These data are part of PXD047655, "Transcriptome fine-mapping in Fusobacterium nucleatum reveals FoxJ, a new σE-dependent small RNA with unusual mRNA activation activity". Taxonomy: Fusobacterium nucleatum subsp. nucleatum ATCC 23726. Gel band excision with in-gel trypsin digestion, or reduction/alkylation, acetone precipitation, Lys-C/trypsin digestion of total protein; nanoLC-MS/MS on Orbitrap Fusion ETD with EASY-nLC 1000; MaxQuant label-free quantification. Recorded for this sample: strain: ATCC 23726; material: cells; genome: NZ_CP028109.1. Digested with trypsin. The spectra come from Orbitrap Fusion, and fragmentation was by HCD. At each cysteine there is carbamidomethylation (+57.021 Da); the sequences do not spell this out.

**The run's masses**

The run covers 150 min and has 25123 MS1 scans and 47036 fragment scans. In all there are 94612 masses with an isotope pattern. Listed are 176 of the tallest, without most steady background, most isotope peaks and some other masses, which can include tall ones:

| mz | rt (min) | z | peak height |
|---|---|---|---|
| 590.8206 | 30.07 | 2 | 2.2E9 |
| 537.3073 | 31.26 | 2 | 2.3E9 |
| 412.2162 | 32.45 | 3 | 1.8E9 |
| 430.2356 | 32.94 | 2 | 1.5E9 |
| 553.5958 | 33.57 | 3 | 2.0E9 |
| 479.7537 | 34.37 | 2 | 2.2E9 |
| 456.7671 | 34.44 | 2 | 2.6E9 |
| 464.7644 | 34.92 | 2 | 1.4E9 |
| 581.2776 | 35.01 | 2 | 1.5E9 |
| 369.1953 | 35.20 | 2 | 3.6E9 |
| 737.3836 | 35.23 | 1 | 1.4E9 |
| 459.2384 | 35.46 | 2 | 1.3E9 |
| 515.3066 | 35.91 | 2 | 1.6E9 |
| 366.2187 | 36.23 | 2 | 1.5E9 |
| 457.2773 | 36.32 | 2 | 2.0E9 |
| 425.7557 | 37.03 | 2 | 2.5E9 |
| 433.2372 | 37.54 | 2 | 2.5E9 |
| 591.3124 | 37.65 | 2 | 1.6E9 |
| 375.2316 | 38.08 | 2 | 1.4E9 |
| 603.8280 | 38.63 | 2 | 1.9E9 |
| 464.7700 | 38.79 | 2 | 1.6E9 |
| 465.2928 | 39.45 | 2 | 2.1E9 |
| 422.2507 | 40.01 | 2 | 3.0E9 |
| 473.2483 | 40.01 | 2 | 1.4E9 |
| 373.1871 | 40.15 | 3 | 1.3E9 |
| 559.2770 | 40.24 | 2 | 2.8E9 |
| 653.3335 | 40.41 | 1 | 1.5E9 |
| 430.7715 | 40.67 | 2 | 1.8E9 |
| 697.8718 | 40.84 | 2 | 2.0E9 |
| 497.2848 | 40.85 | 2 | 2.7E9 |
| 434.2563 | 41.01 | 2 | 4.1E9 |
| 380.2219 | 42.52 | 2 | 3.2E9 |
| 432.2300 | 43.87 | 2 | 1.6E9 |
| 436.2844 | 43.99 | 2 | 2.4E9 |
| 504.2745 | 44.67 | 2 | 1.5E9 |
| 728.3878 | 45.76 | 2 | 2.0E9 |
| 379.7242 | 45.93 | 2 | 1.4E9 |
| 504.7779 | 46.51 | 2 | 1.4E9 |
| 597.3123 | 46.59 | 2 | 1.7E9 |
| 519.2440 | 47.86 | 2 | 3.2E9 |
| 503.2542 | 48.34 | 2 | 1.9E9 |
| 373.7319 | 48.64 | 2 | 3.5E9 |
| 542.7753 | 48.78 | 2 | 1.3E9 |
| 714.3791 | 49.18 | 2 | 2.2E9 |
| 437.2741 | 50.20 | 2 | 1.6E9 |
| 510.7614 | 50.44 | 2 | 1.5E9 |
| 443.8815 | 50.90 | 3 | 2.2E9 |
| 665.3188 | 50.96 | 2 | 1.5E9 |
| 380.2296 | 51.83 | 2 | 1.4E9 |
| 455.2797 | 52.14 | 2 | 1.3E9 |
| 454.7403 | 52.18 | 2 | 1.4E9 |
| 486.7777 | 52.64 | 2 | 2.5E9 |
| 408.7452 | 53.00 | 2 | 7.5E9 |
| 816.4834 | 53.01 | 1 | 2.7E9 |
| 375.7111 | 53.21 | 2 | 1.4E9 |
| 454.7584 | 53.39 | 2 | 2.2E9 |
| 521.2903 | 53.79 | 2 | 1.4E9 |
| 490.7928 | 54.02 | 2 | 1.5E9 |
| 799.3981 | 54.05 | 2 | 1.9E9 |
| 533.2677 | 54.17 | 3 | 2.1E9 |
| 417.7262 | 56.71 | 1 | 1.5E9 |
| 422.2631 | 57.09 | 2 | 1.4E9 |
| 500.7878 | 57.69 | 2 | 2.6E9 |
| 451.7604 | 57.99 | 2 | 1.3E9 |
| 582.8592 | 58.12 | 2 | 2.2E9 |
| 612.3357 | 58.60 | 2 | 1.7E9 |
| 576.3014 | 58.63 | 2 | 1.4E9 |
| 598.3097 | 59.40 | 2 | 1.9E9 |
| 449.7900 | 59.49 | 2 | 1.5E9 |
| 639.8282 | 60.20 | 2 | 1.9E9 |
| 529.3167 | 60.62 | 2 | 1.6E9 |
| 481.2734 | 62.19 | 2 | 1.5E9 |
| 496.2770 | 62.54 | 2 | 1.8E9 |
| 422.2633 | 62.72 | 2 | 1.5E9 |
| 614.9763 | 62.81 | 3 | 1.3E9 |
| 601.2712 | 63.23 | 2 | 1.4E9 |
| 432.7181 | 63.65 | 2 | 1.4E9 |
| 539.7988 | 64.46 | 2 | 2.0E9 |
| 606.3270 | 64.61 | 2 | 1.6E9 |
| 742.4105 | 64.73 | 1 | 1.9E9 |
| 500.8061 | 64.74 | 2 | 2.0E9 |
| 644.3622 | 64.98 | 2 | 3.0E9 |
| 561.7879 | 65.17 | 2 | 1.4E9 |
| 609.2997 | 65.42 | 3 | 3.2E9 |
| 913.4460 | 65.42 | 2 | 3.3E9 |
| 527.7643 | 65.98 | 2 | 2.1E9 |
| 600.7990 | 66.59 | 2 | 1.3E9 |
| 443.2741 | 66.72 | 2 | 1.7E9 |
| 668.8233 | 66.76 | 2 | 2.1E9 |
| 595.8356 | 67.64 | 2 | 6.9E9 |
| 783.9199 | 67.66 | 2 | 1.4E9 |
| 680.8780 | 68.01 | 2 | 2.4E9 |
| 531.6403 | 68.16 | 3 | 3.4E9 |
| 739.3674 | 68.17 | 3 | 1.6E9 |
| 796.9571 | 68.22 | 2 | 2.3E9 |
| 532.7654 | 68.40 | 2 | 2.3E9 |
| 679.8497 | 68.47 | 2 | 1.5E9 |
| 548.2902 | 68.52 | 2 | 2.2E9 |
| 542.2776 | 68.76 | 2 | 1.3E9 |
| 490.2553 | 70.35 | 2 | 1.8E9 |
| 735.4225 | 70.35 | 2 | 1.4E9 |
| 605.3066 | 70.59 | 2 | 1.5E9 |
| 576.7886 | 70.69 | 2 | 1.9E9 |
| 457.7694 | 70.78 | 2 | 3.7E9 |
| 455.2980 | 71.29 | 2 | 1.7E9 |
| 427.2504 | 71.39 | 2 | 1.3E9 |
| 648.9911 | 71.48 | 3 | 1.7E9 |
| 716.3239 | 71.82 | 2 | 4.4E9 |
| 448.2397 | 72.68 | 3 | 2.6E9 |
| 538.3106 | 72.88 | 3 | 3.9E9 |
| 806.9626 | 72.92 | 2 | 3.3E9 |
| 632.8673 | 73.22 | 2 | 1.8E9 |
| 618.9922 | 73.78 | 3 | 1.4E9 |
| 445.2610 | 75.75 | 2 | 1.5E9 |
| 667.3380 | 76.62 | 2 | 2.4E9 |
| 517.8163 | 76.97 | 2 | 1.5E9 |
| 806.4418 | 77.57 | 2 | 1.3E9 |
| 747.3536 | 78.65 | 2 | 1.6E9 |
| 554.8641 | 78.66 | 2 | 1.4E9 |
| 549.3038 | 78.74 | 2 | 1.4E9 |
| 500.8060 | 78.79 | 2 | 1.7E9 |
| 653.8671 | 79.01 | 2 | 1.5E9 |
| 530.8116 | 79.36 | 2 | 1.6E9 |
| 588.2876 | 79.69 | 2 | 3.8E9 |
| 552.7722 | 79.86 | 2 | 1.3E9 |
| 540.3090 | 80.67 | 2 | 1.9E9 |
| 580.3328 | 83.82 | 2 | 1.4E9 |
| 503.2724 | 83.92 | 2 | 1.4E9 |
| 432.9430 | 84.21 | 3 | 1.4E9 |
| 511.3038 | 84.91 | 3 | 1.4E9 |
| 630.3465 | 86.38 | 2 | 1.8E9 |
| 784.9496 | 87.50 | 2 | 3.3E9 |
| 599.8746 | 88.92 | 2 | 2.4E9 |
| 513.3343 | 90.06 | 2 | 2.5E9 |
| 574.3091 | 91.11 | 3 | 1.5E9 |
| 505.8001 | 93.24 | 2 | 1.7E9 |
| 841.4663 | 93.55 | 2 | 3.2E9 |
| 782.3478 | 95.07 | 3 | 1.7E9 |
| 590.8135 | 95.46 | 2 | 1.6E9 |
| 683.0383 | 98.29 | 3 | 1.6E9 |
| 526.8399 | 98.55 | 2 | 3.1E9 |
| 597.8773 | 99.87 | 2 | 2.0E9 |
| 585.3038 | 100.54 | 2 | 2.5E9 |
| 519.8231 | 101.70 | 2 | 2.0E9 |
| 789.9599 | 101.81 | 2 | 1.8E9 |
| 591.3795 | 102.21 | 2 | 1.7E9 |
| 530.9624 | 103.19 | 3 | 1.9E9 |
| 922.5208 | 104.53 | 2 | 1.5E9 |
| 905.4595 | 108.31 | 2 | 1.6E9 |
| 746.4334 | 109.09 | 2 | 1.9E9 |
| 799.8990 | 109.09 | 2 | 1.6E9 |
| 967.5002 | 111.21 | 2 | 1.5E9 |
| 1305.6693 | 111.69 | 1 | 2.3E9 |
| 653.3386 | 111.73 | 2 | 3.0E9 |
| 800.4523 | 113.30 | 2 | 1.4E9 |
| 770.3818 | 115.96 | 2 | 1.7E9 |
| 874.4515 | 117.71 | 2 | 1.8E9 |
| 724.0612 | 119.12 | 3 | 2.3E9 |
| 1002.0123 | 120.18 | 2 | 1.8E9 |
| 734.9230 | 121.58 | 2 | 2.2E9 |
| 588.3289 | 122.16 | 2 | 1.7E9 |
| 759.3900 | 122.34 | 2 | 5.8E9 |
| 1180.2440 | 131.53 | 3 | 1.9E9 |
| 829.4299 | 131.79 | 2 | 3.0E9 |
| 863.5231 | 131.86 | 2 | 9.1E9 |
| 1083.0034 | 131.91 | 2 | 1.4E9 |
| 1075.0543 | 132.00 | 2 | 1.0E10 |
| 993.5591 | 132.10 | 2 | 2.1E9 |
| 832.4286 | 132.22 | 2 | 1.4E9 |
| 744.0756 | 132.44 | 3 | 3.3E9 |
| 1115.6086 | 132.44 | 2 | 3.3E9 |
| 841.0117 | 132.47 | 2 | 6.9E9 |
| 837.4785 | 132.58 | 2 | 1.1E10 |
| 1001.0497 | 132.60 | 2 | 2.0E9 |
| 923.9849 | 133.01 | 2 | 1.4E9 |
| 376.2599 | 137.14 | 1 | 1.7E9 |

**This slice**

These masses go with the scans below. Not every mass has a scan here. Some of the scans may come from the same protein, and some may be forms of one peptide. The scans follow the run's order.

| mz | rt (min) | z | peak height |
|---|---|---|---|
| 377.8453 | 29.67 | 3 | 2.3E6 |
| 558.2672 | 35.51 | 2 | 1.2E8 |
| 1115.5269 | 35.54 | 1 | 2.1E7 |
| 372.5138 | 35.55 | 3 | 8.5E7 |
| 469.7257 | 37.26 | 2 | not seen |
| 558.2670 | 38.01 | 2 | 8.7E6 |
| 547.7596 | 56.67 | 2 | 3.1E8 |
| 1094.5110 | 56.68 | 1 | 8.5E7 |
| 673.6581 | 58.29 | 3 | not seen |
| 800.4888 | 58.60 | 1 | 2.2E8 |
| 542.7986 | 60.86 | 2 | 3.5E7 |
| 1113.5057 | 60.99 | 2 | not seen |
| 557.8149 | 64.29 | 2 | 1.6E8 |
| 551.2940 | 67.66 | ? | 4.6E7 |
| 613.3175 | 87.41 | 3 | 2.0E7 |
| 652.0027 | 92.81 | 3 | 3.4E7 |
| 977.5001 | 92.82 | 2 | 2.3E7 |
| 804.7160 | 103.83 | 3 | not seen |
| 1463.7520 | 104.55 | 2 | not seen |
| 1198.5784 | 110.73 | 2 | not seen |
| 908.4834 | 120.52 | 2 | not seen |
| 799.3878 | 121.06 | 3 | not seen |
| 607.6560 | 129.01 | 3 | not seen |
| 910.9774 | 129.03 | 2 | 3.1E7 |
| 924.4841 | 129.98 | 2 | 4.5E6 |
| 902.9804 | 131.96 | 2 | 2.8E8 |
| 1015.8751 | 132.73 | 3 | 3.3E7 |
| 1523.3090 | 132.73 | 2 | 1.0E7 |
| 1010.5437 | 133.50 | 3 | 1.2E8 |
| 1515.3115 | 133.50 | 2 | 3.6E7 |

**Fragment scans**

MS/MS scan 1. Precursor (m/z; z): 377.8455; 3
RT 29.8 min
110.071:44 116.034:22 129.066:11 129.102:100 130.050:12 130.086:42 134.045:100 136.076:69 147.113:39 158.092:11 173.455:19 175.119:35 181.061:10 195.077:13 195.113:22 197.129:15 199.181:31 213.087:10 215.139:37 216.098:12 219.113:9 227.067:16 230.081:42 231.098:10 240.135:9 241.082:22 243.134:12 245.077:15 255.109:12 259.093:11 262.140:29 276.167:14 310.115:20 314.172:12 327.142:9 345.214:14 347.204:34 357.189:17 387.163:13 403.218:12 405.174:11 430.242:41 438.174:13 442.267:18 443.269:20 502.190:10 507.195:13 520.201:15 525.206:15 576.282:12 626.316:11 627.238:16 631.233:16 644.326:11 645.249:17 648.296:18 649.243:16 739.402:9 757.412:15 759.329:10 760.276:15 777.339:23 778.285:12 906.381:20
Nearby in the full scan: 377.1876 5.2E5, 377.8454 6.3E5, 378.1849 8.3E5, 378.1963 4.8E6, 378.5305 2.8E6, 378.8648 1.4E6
Best hit: DGHQSLM(ox)ATR (prob. 0.90)
Source protein: HMGL-like protein (oadA, D5RB19)
Fragment annotation:
110.071 imm(H)
430.242 y_4-64
175.119 y_1
347.204 y_3
310.115 b_3
525.206 b_5
276.167 y_2
438.174 b_4
507.195 b_5-18
158.092 y_1-17

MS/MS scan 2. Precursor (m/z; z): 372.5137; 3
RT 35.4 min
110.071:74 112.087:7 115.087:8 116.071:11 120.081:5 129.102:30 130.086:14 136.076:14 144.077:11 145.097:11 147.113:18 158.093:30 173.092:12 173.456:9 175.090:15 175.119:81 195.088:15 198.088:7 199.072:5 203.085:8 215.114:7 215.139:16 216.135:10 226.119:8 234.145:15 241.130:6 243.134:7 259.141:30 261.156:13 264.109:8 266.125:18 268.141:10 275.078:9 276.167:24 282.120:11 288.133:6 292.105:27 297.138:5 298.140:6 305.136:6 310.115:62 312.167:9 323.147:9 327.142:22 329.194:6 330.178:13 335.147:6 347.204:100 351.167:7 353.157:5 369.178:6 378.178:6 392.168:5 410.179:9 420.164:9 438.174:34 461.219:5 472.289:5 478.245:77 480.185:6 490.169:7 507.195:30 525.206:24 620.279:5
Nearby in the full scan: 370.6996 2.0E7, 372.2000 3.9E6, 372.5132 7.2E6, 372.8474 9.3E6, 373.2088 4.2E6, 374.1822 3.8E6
Relative to scan 1, the neutral mass is about 16.00 Da lighter. The peaks in common include that scan's b_3, b_4, b_5, y_1, y_2 and y_3.
Best hit: DGHQSLMATR (prob. 0.99)
Source protein: HMGL-like protein (oadA, D5RB19)
Fragment annotation:
347.204 y_3
175.119 y_1
478.245 y_4
110.071 imm(H)
310.115 b_3
438.174 b_4
259.141 y_2-17
507.195 b_5-18
158.093 y_1-17
292.105 b_3-18
276.167 y_2
525.206 b_5
266.125 HQ internal
175.090 MA-28 internal
195.088 GH internal
330.178 y_3-17
173.092 AT internal
282.120 a_3
145.097 AT-28 internal
323.147 GHQ internal
410.179 a_4
420.164 b_4-18
203.085 MA internal
112.087 imm(R-17)
329.194 y_3-18
335.147 HQS-18 internal
353.157 HQS internal
620.279 b_6-18
461.219 y_4-17

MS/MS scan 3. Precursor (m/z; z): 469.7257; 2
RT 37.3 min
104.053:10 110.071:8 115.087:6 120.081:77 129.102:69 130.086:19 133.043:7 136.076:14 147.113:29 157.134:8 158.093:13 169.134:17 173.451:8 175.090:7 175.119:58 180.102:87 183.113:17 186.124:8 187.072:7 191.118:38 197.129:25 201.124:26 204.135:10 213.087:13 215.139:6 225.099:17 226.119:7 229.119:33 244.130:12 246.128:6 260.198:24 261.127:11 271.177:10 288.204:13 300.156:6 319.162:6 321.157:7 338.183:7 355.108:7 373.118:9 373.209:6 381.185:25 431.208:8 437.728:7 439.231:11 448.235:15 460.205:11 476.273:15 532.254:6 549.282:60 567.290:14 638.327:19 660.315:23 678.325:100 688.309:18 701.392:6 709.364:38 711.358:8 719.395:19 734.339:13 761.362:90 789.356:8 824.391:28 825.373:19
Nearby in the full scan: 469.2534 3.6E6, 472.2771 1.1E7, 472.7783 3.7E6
Best hit: IM(ox)ETCLR (prob. 0.99)
Source protein: HMGL-like protein (oadA, D5RB19)
Fragment annotation:
678.325 y_5
761.362 y_6-64
549.282 y_4
175.119 y_1
197.129 b_2-64
660.315 y_5-18
448.235 y_3
288.204 y_2
158.093 y_1-17
261.127 b_2
271.177 y_2-17
104.053 imm(M)
431.208 y_3-17
437.728 p-64^2
133.043 imm(C(cam))
532.254 y_4-17

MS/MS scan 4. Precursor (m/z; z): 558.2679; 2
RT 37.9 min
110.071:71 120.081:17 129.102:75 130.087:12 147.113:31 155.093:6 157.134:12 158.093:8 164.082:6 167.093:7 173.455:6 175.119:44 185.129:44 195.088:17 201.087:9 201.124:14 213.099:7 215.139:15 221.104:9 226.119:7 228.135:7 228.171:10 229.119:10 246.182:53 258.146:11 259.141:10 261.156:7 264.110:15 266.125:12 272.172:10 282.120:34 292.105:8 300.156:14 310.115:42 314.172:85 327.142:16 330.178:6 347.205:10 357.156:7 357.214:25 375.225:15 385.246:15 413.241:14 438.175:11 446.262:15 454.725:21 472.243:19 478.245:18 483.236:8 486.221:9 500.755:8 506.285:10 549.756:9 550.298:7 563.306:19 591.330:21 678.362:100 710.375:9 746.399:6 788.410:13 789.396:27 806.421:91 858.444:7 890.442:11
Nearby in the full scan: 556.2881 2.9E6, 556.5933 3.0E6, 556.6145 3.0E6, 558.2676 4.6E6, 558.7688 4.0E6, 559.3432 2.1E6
Same neutral mass as scan 2, in a different charge state, but 3 min later. Shared peaks include scan 2's b_3, b_4, y_1, y_3 and y_4.
Best hit: DGHQSLMATR (prob. 0.99)
Source protein: HMGL-like protein (oadA, D5RB19)
Fragment annotation:
678.362 y_6
806.421 y_7
110.071 imm(H)
175.119 y_1
310.115 b_3
282.120 a_3
789.396 y_7-17
591.330 y_5
472.243 y_8^2
478.245 y_4
195.088 GH internal
201.124 SL internal
788.410 y_7-18
266.125 HQ internal
438.175 b_4
347.205 y_3
259.141 y_2-17
549.756 p-17^2
292.105 b_3-18
158.093 y_1-17
500.755 y_9^2
167.093 GH-28 internal
330.178 y_3-17

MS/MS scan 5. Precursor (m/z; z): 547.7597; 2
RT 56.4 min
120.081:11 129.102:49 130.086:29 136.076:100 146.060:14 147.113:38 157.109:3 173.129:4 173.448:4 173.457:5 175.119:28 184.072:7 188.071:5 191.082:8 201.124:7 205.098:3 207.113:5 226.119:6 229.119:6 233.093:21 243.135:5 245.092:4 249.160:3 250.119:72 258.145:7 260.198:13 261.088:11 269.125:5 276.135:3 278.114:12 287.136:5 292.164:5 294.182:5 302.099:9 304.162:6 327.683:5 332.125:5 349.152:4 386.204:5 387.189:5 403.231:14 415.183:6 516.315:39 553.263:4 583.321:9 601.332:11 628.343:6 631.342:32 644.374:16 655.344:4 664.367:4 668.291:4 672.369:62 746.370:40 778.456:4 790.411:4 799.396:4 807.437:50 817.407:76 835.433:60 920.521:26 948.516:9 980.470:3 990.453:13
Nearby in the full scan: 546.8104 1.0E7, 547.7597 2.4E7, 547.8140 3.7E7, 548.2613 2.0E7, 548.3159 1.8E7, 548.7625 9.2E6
Best hit: NYADDIVER (prob. 0.99)
Source protein: HMGL-like protein (oadA, D5RB19)
Fragment annotation:
136.076 imm(Y)
817.407 y_7
250.119 a_2
746.370 y_6
516.315 y_4
631.342 y_5
175.119 y_1
403.231 y_3
278.114 b_2
261.088 b_2-17
302.099 ADD internal
201.124 DI-28 internal
415.183 ADDI internal
304.162 y_2
229.119 DI internal
386.204 y_3-17
287.136 y_2-17
332.125 b_3-17
349.152 b_3
799.396 y_7-18
980.470 y_8
157.109 y_1-18
Another precursor seems to contribute: RETLTAYIK (2+, m/z 547.81): y_1 147.113, y_2 260.198, b_5 601.332, b_6 672.369, b_7 835.433, b_8 948.516

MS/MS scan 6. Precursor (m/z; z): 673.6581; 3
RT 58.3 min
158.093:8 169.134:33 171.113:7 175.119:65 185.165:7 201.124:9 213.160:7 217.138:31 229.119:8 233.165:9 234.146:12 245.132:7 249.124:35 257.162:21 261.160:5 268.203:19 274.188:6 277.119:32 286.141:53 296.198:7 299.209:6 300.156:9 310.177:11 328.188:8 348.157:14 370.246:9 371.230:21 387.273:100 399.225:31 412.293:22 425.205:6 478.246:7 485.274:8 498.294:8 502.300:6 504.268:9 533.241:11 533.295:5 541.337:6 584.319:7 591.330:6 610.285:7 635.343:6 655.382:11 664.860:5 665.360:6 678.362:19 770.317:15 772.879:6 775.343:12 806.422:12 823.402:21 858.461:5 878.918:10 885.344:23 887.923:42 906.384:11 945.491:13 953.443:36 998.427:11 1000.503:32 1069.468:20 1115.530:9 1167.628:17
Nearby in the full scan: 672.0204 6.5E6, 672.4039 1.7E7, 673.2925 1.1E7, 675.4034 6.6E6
Relative to scan 4, this peptide measures about 903.43 Da heavier. Shared peaks include scan 4's y_1, y_4, y_5, y_6 and y_7.
Best hit: IMETCLRDGHQSLMATR (prob. 0.99)
Source protein: HMGL-like protein (oadA, D5RB19)
Fragment annotation:
175.119 y_1
887.923 y_15^2
953.443 y_16^2
1000.503 y_9
217.138 a_2
823.402 y_14^2
678.362 y_6
806.422 y_7
878.918 y_15-18^2
1115.530 y_10
158.093 y_1-17
478.246 y_4
245.132 b_2
591.330 y_5
772.879 y_13^2

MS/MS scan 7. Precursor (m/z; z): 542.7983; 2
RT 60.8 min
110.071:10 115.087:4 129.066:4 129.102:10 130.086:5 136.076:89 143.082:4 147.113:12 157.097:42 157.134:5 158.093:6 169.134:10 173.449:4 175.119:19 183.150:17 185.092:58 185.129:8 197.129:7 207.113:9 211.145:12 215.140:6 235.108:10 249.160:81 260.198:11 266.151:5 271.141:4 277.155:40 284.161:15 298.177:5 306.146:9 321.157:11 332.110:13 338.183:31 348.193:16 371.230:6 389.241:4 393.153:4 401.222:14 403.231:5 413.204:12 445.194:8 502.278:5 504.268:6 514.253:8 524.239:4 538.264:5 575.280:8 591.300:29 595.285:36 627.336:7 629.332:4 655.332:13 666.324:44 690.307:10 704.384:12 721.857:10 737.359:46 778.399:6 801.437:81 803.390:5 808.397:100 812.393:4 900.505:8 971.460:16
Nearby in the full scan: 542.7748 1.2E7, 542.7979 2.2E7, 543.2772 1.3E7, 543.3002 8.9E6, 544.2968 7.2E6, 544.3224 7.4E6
Best hit: SPVPISDEIK (prob. 0.99)
Source protein: HMGL-like protein (oadA, D5RB19)
Fragment annotation:
801.437 y_7
185.092 b_2
157.097 a_2
591.300 y_5
284.161 b_3
401.222 y_7^2
332.110 SDE internal
655.332 PISDEI internal
413.204 PISD internal
147.113 y_1
704.384 y_6
260.198 y_2
129.102 y_1-18
445.194 ISDE internal
900.505 y_8
371.230 y_3-18
504.268 y_4
298.177 PIS internal
266.151 b_3-18
130.086 y_1-17
389.241 y_3
Another precursor seems to contribute: LYAAAGAEYR (2+, m/z 542.78): y_1 175.119, b_2 277.155, y_2 338.183, b_3 348.193, y_4 538.264, y_5 595.285, y_6 666.324, y_7 737.359, y_8 808.397, y_9 971.460

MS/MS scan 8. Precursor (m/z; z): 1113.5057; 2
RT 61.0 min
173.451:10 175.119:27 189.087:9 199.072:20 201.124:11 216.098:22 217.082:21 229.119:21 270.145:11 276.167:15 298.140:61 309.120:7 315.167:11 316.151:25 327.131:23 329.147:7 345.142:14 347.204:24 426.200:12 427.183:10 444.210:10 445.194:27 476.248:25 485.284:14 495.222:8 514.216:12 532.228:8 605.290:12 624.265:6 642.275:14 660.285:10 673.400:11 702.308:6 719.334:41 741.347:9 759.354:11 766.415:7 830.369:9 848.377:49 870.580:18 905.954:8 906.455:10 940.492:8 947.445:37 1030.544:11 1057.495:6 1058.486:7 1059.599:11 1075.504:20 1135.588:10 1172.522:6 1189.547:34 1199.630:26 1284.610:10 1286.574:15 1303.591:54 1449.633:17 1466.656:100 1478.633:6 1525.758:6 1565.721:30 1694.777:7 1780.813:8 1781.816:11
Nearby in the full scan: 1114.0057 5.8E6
Best hit: unassigned
Part of the spectrum fits: DTVESQVYNNQVENEEATR (2+, m/z 1113.00): y_1 175.119, b_2 217.082, y_2 276.167, b_3 316.151, y_3 347.204, b_4 445.194, y_4 476.248, b_5 532.228, y_5 605.290, b_6 660.285, y_6 719.334, b_7 759.354, y_7 848.377, y_8 947.445, y_9 1075.504, y_10 1189.547, y_11 1303.591, y_12 1466.656, y_13 1565.721, y_15 1780.813

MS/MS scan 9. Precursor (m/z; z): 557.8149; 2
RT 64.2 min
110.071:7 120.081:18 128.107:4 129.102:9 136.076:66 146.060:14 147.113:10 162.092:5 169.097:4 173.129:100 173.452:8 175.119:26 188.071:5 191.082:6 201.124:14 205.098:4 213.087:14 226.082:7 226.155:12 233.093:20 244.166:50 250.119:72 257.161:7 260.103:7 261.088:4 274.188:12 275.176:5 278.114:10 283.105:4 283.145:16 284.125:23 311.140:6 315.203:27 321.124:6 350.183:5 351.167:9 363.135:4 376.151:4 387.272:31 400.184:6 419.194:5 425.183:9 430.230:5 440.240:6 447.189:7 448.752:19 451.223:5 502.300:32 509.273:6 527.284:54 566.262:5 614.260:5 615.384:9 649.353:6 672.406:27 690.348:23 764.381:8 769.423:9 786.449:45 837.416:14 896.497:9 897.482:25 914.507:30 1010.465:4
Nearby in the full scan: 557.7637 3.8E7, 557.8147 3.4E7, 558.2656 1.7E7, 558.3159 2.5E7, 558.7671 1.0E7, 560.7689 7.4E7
Best hit: SIQNGIDIVR (prob. 0.99)
Source protein: HMGL-like protein (oadA, D5RB19)
Fragment annotation:
173.129 a_2
786.449 y_7
502.300 y_4
387.272 y_3
914.507 y_8
672.406 y_6
175.119 y_1
897.482 y_8-17
448.752 y_8-18^2
201.124 b_2
274.188 y_2
615.384 y_5
896.497 y_8-18
769.423 y_7-17
257.161 y_2-17
400.184 NGID internal
Another precursor seems to contribute: NYFYPDAPK (2+, m/z 557.76): y_1 147.113, y_2 244.166, b_2 278.114, y_3 315.203, b_3 425.183, y_4 430.230, y_5 527.284, y_6 690.348, y_7 837.416

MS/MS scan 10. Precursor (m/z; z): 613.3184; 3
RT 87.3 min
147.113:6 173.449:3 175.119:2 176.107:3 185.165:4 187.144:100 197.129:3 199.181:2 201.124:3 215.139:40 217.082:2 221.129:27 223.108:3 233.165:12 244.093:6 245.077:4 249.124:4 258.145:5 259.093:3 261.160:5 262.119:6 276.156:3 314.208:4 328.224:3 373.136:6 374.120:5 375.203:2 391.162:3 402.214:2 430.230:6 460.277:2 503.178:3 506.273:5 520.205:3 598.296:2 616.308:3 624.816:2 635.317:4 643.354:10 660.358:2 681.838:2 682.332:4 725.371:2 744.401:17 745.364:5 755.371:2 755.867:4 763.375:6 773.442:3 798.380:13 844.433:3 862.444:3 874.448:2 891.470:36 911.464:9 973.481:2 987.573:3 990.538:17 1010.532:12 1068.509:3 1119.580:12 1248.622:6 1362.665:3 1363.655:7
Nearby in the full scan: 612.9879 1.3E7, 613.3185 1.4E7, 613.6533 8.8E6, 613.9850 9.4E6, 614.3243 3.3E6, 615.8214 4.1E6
Best hit: TIIFDEEVFTGRPADK (prob. 0.99)
Source protein: HMGL-like protein (oadA, D5RB19) (or a close relative)
Fragment annotation:
187.144 a_2
215.139 b_2
891.470 y_8
221.129 FT-28 internal
744.401 y_7
990.538 y_9
1119.580 y_10
233.165 IF-28 internal
643.354 y_6
1363.655 y_12
430.230 y_4
147.113 y_1
1248.622 y_11
374.120 DEE internal
261.160 IF internal
682.332 y_12^2
245.077 DE internal
755.867 y_13^2
249.124 FT internal
197.129 b_2-18
259.093 EE internal
328.224 b_3
616.308 y_11-17^2
624.816 y_11^2
874.448 y_8-17
217.082 DE-28 internal

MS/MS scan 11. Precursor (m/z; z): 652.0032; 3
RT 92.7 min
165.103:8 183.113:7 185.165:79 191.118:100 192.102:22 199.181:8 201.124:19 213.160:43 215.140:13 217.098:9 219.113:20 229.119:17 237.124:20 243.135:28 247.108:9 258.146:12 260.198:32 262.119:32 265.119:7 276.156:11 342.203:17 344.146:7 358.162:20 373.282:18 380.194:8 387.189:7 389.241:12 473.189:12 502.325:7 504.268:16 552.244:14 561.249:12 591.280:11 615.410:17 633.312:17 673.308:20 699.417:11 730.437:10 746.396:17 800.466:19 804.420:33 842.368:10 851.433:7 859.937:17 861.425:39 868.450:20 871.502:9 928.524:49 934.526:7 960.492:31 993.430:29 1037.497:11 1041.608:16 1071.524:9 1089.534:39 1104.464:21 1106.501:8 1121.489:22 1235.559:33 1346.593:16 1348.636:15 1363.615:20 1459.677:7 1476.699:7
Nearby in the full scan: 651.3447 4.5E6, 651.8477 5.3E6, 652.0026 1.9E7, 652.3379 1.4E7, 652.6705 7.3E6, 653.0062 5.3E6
Best hit: AFQGTERETGFDLELLK (prob. 0.99)
Source protein: HMGL-like protein (oadA, D5RB19)
Fragment annotation:
191.118 a_2
804.420 y_14^2
260.198 y_2
219.113 b_2
358.162 DLE internal
868.450 y_15^2
373.282 y_3
615.410 y_5
859.937 y_15-17^2
730.437 y_6
502.325 y_4
934.526 y_8
Another precursor seems to contribute: VLEVDLEDLEK (2+, m/z 651.35): b_2 213.160, y_2 276.156, b_3 342.203, y_3 389.241, y_4 504.268, y_5 633.312, y_6 746.396, y_7 861.425, y_8 960.492, y_9 1089.534

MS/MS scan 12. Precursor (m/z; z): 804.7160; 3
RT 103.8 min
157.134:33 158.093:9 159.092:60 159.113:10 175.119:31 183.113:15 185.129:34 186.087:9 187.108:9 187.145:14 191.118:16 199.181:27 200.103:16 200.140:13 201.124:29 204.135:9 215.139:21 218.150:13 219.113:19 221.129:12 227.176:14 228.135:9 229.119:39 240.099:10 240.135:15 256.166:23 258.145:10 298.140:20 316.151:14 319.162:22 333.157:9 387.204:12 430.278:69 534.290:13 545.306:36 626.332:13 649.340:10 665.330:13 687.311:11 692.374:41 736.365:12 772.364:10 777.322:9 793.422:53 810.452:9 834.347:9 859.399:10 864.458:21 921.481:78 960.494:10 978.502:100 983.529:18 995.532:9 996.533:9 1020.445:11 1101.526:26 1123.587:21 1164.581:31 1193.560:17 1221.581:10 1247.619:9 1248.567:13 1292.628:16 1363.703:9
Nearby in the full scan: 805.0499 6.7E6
Best hit: LDSVGYHSLEM(ox)WGGATFDAALR (prob. 0.99)
Source protein: HMGL-like protein (oadA, D5RB19)
Fragment annotation:
978.502 y_10
921.481 y_9
430.278 y_4
159.092 imm(W)
793.422 y_7
692.374 y_6
229.119 b_2
545.306 y_5
185.129 AL internal
157.134 AL-28 internal
1164.581 y_11
175.119 y_1
201.124 a_2
1101.526 b_10
256.166 AAL internal
864.458 y_8
298.140 b_3-18
316.151 b_3
1248.567 b_11
859.399 b_8
159.113 SV-28 internal
772.364 b_7
960.494 y_10-18
186.087 GGA internal
158.093 y_1-17
1247.619 y_12-64
187.108 SV internal

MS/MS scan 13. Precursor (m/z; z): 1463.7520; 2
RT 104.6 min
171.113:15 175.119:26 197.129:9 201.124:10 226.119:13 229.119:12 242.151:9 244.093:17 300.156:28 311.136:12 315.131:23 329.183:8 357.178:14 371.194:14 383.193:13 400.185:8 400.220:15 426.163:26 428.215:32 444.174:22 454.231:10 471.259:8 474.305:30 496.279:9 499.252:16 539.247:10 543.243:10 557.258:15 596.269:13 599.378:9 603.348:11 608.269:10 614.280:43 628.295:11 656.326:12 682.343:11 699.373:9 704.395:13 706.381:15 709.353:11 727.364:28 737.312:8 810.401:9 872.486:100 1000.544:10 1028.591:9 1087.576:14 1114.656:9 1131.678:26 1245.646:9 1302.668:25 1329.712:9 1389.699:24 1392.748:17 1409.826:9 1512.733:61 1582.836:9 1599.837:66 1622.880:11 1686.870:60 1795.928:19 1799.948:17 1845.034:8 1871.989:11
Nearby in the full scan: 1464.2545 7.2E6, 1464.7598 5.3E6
Best hit: AVEAGADIIDTAISPLSGGTSQPATESIVR (prob. 0.99)
Source protein: HMGL-like protein (oadA, D5RB19)
Fragment annotation:
872.486 y_8
1599.837 y_16
1686.870 y_17
614.280 b_7
428.215 b_5
474.305 y_4
300.156 b_3
727.364 b_8
175.119 y_1
1302.668 y_13
1389.699 y_14
315.131 AGAD internal
244.093 GAD internal
1799.948 y_18
499.252 b_6
171.113 b_2
400.220 a_5
1087.576 y_10
357.178 VEAG internal
371.194 b_4
596.269 b_7-18
704.395 y_6
226.119 QP internal
229.119 VE internal
603.348 y_5
709.353 b_8-18
201.124 IS internal
1000.544 y_9
699.373 a_8
1245.646 y_12
471.259 a_6

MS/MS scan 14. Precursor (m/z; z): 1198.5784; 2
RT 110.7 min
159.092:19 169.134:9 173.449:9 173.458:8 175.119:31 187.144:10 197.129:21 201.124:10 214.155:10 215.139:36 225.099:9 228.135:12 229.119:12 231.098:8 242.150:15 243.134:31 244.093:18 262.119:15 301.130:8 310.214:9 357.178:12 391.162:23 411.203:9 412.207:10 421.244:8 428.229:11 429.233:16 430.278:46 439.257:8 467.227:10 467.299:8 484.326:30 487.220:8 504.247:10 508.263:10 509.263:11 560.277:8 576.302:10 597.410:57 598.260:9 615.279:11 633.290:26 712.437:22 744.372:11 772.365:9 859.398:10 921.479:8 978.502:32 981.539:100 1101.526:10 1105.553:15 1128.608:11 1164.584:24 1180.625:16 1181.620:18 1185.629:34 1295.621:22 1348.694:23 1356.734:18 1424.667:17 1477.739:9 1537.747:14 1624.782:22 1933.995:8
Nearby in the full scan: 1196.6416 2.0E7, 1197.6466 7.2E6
Relative to scan 12, the neutral mass is about 15.98 Da lighter. Recurring here: that scan's b_7, b_8, b_10, y_1, y_4, y_9, y_10 and y_11.
Best hit: LDSVGYHSLEMWGGATFDAALR (prob. 0.90)
Source protein: HMGL-like protein (oadA, D5RB19)
Fragment annotation:
430.278 y_4
978.502 y_10
175.119 y_1
1164.584 y_11
1295.621 y_12
1624.782 y_15
159.092 imm(W)
1424.667 y_13
1537.747 y_14
229.119 b_2
744.372 a_7
1101.526 b_10
467.227 HSLE internal
201.124 a_2
859.398 b_8
772.365 b_7
921.479 y_9
301.130 WGG internal

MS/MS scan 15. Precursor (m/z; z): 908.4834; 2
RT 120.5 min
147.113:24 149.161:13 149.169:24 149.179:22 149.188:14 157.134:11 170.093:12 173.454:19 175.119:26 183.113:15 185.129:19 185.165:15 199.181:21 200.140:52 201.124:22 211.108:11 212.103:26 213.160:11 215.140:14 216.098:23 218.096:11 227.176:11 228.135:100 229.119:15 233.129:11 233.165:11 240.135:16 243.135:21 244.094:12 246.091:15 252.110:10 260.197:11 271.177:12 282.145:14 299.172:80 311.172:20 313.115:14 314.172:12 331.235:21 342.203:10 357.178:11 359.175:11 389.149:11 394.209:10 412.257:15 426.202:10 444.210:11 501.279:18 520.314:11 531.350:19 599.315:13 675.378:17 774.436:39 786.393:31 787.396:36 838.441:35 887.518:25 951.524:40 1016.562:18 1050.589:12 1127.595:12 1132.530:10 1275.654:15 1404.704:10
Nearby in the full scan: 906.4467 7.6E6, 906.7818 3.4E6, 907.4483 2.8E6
Best hit: NLALEMQEIGADSIAIK (prob. 0.99)
Source protein: HMGL-like protein (oadA, D5RB19)
Fragment annotation:
228.135 b_2
299.172 b_3
200.140 a_2
774.436 y_8
887.518 y_9
147.113 y_1
201.124 SI internal
331.235 y_3
243.135 LE internal
531.350 y_5
185.129 LA internal
1016.562 y_10
1275.654 y_12
183.113 SI-18 internal
412.257 b_4
215.140 LE-28 internal
282.145 b_3-17
244.094 GAD internal
1127.595 y_11-17
314.172 ALE internal
271.177 a_3
357.178 IGAD internal
157.134 LA-28 internal
211.108 b_2-17
389.149 EMQ internal
260.197 y_2
1404.704 y_13

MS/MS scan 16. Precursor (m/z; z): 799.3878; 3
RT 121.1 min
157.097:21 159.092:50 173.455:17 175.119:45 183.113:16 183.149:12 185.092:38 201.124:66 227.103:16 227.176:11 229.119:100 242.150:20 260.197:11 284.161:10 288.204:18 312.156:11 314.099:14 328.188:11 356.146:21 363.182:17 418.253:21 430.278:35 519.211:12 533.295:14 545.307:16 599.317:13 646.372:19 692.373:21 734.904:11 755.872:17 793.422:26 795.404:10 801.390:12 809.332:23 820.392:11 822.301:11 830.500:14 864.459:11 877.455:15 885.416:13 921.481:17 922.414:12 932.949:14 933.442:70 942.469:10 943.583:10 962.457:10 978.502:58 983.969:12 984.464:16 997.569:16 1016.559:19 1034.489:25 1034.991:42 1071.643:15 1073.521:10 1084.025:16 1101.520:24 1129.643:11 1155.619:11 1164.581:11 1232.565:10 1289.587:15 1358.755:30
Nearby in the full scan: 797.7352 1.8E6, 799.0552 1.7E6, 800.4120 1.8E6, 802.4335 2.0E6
The same neutral mass as scan 14, in a different charge state, but 10 min later. Recurring here: scan 14's b_2, b_10, y_1, y_4, y_9, y_10 and y_11.
Best hit: LDSVGYHSLEMWGGATFDAALR (prob. 0.70); or LDVSGYHSLEMWGGATFDAALR (prob. 0.20)
The peaks leave doubt about the order of one residue pair.
Source protein: HMGL-like protein (oadA, D5RB19), if the peptide is right
Fragment annotation (top candidate):
229.119 b_2
201.124 a_2
978.502 y_10
159.092 imm(W)
175.119 y_1
430.278 y_4
793.422 y_7
1101.520 b_10
692.373 y_6
288.204 y_2
921.481 y_9
545.307 y_5
864.459 y_8
1164.581 y_11
1232.565 b_11
1073.521 a_10

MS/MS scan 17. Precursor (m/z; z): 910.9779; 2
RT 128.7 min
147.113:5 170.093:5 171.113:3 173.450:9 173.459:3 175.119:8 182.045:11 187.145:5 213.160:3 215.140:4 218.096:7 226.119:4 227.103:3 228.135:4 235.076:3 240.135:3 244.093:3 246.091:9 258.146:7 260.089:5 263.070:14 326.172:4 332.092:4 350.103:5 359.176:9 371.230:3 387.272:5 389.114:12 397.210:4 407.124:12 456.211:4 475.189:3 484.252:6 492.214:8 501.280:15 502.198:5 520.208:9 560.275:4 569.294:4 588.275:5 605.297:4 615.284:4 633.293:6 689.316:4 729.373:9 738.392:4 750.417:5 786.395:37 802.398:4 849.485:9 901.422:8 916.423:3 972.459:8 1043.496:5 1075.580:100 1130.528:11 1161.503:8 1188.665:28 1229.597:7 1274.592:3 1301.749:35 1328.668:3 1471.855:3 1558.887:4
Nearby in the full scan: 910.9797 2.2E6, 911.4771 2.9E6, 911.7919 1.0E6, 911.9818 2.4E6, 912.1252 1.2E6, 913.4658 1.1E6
Best hit: DM(ox)SGILLPEVAYELVR (prob. 0.99)
Source protein: HMGL-like protein (oadA, D5RB19)
Fragment annotation:
1075.580 y_9
1301.749 y_11
1188.665 y_10
263.070 b_2
407.124 b_4
389.114 b_4-18
520.208 b_5
849.485 y_7
175.119 y_1
492.214 a_5
258.146 SGI internal
633.293 b_6
502.198 b_5-18
387.272 y_3
350.103 b_3
750.417 y_6
1558.887 y_14
326.172 PEV internal
456.211 b_5-64
605.297 a_6
615.284 b_6-18
569.294 b_6-64
332.092 b_3-18
397.210 PEVA internal
560.275 PEVAY internal
689.316 PEVAYE internal
213.160 LV internal
1471.855 y_13
240.135 SGI-18 internal
227.103 PE internal
171.113 GI internal
235.076 a_2
371.230 SGIL internal

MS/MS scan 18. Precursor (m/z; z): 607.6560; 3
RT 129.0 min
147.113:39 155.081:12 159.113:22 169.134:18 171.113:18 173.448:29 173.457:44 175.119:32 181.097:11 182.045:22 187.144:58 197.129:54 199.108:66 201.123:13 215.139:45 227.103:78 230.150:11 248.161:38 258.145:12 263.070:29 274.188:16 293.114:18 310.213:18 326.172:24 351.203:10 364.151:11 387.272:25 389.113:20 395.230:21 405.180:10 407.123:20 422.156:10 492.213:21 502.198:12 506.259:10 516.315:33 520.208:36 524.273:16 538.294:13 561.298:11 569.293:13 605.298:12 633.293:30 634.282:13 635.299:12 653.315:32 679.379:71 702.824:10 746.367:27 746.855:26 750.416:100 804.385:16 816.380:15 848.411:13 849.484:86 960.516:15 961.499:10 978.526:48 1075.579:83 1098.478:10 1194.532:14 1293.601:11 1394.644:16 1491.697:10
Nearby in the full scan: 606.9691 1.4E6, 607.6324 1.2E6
Same neutral mass as scan 17, in a different charge state and at about the same time. Recurring here: that scan's b_4, b_5, b_6, y_1, y_3, y_6, y_7 and y_9.
Best hit: DM(ox)SGILLPEVAYELVR (prob. 0.99)
Source protein: HMGL-like protein (oadA, D5RB19)
Fragment annotation:
750.416 y_6
849.484 y_7
1075.579 y_9
227.103 PE internal
679.379 y_5
199.108 PE-28 internal
978.526 y_8
520.208 b_5
516.315 y_4
175.119 y_1
633.293 b_6
263.070 b_2
387.272 y_3
326.172 PEV internal
492.213 a_5
407.123 b_4
389.113 b_4-18
293.114 YE internal
171.113 GI internal
274.188 y_2
960.516 y_8-18
538.294 y_9^2
569.293 b_6-64
502.198 b_5-18
605.298 a_6
258.145 SGI internal
364.151 AYE internal
961.499 y_8-17
405.180 M(ox)SGI internal

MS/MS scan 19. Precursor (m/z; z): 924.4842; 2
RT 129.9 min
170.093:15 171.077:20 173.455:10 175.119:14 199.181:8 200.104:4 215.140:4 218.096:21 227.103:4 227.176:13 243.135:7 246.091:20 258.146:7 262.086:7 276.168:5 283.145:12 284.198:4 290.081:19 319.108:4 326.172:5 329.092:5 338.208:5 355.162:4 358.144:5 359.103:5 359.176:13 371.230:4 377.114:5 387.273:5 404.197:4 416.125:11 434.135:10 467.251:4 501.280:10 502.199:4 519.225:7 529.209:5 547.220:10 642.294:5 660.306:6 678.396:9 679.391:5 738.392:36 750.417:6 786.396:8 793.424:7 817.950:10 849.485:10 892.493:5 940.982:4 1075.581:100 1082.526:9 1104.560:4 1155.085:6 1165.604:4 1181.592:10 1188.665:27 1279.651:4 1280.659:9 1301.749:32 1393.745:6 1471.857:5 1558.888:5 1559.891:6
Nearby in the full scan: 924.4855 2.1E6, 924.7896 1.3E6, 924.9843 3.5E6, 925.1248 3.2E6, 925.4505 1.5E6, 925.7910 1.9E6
Against scan 18, the neutral mass is about 27.01 Da heavier. Shared peaks include that scan's y_1, y_3, y_6, y_7 and y_9. Shifted by that mass: that scan's b_2 to 290.081, b_4 to 434.135, b_5 to 547.220, b_6 to 660.306.
Best hit: (carb)-DMSGILLPEVAYELVR (prob. 0.70)
Source protein: HMGL-like protein (oadA, D5RB19), if the peptide is right
Fragment annotation:
1075.581 y_9
1301.749 y_11
1188.665 y_10
290.081 b_2
175.119 y_1
227.176 IL internal
416.125 b_4-18
434.135 b_4
849.485 y_7
547.220 b_5
199.181 IL-28 internal
258.146 SGI internal
519.225 a_5
243.135 EL internal
262.086 a_2
1559.891 y_14 iso1
660.306 b_6
750.417 y_6
1558.888 y_14
377.114 b_3
387.273 y_3
529.209 b_5-18
1471.857 y_13
359.103 b_3-18
326.172 PEV internal
642.294 b_6-18
371.230 SGIL internal
215.140 EL-28 internal
227.103 PE internal
284.198 GIL internal

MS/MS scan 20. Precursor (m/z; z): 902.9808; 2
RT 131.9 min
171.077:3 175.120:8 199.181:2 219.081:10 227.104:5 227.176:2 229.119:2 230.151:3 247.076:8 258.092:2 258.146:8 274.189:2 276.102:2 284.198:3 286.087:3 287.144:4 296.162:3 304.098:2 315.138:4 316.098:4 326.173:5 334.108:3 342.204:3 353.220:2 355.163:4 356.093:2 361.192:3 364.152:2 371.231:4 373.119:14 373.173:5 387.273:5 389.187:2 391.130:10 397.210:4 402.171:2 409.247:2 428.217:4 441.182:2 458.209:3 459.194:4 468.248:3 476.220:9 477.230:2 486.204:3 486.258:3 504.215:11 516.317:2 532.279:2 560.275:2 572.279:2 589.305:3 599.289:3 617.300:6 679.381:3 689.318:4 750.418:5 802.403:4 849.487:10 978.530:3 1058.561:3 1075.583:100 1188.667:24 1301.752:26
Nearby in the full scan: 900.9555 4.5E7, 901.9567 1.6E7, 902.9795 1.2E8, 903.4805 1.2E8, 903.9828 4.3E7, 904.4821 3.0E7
Against scan 17, the neutral mass is about 15.99 Da lighter. The peaks in common include scan 17's y_1, y_3, y_6, y_7, y_9, y_10 and y_11. Moved by the same mass: that scan's b_2 to 247.076, b_3 to 334.108, b_4 to 391.130, b_5 to 504.215, b_6 to 617.300.
Best hit: DMSGILLPEVAYELVR (prob. 0.99)
Source protein: HMGL-like protein (oadA, D5RB19)
Fragment annotation:
1075.583 y_9
1301.752 y_11
1188.667 y_10
373.119 b_4-18
504.215 b_5
391.130 b_4
219.081 a_2
849.487 y_7
476.220 a_5
247.076 b_2
175.120 y_1
258.146 SGI internal
617.300 b_6
326.173 PEV internal
387.273 y_3
750.418 y_6
227.104 PE internal
371.231 SGIL internal
689.318 PEVAYE internal
397.210 PEVA internal
316.098 b_3-18
342.204 ELV internal
589.305 a_6
486.204 b_5-18
679.381 y_5
334.108 b_3
599.289 b_6-18
978.530 y_8
1058.561 y_9-17
284.198 GIL internal
276.102 MSG internal
560.275 PEVAY internal
389.187 MSGI internal
258.092 MSG-18 internal
227.176 IL internal
229.119 EV internal
364.152 AYE internal
516.317 y_4
199.181 IL-28 internal
274.189 y_2

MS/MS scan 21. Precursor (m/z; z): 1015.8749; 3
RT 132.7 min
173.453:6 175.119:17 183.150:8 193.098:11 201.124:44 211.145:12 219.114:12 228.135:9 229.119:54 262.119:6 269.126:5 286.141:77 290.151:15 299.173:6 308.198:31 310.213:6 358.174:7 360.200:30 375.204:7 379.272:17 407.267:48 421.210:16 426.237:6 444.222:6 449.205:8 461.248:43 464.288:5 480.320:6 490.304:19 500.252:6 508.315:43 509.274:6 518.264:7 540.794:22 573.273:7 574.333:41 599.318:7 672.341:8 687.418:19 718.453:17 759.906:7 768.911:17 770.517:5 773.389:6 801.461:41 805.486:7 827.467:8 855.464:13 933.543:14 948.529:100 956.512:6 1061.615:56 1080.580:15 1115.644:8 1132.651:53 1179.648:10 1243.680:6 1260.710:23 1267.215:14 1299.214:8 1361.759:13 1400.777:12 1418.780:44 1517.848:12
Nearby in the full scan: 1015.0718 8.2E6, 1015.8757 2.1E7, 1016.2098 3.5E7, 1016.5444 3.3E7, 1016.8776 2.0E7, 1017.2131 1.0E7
Best hit: DLGYPPLVTPLSQM(ox)VGTQAIFNILTGQR (prob. 0.99)
Source protein: HMGL-like protein (oadA, D5RB19)
Fragment annotation:
948.529 y_8
286.141 b_3
1061.615 y_9
229.119 b_2
1132.651 y_10
407.267 PPLV internal
201.124 a_2
1418.780 y_13
508.315 PPLVT internal
461.248 y_4
801.461 y_7
574.333 y_5
308.198 PPL internal
360.200 y_3
1260.710 y_11
687.418 y_6
175.119 y_1
421.210 a_4
1267.215 y_24-64^2
855.464 b_8
1361.759 y_12
1517.848 y_14
1400.777 y_13-18
211.145 PL internal
228.135 NI internal
183.150 PL-28 internal
449.205 b_4
1299.214 y_24^2
827.467 a_8
672.341 PLSQM(ox)V internal
573.273 PLSQM(ox) internal
375.204 IFN internal
358.174 GTQA internal
262.119 FN internal
1243.680 y_11-17
956.512 b_9
426.237 PLSQ internal
444.222 y_4-17
310.213 PLV internal

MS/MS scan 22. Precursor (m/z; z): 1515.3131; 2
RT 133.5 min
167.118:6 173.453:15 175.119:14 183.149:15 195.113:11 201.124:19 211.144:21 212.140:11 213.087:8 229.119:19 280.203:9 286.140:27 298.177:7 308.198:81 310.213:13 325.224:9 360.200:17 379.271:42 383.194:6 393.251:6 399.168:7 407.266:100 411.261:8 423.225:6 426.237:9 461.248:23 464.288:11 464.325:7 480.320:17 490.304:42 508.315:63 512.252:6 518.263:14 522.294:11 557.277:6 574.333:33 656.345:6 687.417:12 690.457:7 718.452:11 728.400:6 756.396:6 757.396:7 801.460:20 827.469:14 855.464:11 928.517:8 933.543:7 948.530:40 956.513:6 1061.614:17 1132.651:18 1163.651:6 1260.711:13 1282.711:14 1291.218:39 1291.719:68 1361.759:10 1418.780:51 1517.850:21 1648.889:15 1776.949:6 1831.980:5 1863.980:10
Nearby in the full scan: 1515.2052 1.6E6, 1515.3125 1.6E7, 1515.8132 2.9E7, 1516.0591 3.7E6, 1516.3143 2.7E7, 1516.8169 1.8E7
Relative to scan 21, the neutral mass is about 15.99 Da lighter. Recurring here: scan 21's y_7, y_8, y_9, y_10, y_11, y_12, y_13 and y_14. Moved by the same mass, divided by the ion's charge: that scan's y_24^2 to 1291.218.
Best hit: DLGYPPLVTPLSQMVGTQAIFNILTGQR (prob. 0.99)
Source protein: HMGL-like protein (oadA, D5RB19)
Fragment annotation:
407.266 PPLV internal
308.198 PPL internal
1291.719 y_24^2 iso1
508.315 PPLVT internal
1418.780 y_13
948.530 y_8
1291.218 y_24^2
574.333 y_5
286.140 b_3
461.248 y_4
1517.850 y_14
801.460 y_7
229.119 b_2
201.124 a_2
1132.651 y_10
360.200 y_3
1061.614 y_9
1648.889 y_15
175.119 y_1
827.469 a_8
1282.711 y_24-17^2
310.213 PLV internal
1260.711 y_11
687.417 y_6
855.464 b_8
1361.759 y_12
1863.980 y_17
426.237 PLSQ internal
928.517 a_9
411.261 PLVT internal
298.177 VTP internal
1776.949 y_16
557.277 PLSQM internal
656.345 PLSQMV internal
956.513 b_9
756.396 b_7
728.400 a_7

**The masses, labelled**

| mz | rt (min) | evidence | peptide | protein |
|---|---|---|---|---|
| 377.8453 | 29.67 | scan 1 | DGHQSLM(ox)ATR | oadA |
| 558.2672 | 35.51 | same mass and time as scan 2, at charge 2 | DGHQSLMATR | oadA |
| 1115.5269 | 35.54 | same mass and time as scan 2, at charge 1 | DGHQSLMATR | oadA |
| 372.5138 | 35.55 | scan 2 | DGHQSLMATR | oadA |
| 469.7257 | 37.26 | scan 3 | IM(ox)ETCLR | oadA |
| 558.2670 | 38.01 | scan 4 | DGHQSLMATR | oadA |
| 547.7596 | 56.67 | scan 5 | NYADDIVER | oadA |
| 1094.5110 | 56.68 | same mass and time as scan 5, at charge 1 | NYADDIVER | oadA |
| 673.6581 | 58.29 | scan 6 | IMETCLRDGHQSLMATR | oadA |
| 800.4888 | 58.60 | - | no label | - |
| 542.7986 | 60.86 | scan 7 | SPVPISDEIK | oadA |
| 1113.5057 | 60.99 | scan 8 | no label | - |
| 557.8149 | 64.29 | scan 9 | SIQNGIDIVR | oadA |
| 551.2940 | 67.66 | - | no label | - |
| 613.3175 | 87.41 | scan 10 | TIIFDEEVFTGRPADK | oadA (or a close relative) |
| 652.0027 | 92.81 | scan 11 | AFQGTERETGFDLELLK | oadA |
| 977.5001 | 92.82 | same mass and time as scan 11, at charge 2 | AFQGTERETGFDLELLK | oadA |
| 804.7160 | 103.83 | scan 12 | LDSVGYHSLEM(ox)WGGATFDAALR | oadA |
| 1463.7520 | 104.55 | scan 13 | AVEAGADIIDTAISPLSGGTSQPATESIVR | oadA |
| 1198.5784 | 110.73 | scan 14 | LDSVGYHSLEMWGGATFDAALR | oadA |
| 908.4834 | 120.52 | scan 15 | NLALEMQEIGADSIAIK | oadA |
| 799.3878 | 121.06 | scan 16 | LDSVGYHSLEMWGGATFDAALR (uncertain) | oadA, if the peptide is right |
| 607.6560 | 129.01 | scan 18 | DM(ox)SGILLPEVAYELVR | oadA |
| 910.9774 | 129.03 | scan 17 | DM(ox)SGILLPEVAYELVR | oadA |
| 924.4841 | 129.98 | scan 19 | (carb)-DMSGILLPEVAYELVR (uncertain) | oadA, if the peptide is right |
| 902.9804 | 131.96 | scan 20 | DMSGILLPEVAYELVR | oadA |
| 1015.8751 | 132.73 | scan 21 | DLGYPPLVTPLSQM(ox)VGTQAIFNILTGQR | oadA |
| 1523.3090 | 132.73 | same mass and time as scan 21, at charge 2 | DLGYPPLVTPLSQM(ox)VGTQAIFNILTGQR | oadA |
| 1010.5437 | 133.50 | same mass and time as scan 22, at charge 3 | DLGYPPLVTPLSQMVGTQAIFNILTGQR | oadA |
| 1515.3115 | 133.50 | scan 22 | DLGYPPLVTPLSQMVGTQAIFNILTGQR | oadA |

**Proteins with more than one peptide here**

- Scans 1, 2, 3, 4, 5, 6, 7, 9, 10, 11, 12, 13, 14, 15, 17, 18, 20, 21 and 22: 13 peptides of HMGL-like protein (oadA, D5RB19). These scans cover residues 6-22, 35-56, 92-100, 105-114, 158-190, 218-264, 333-360, 379-388 and 390-405 of its 448 residues. 1 of the peptides could also come from a close relative. Scans 16 and 19 may belong here too.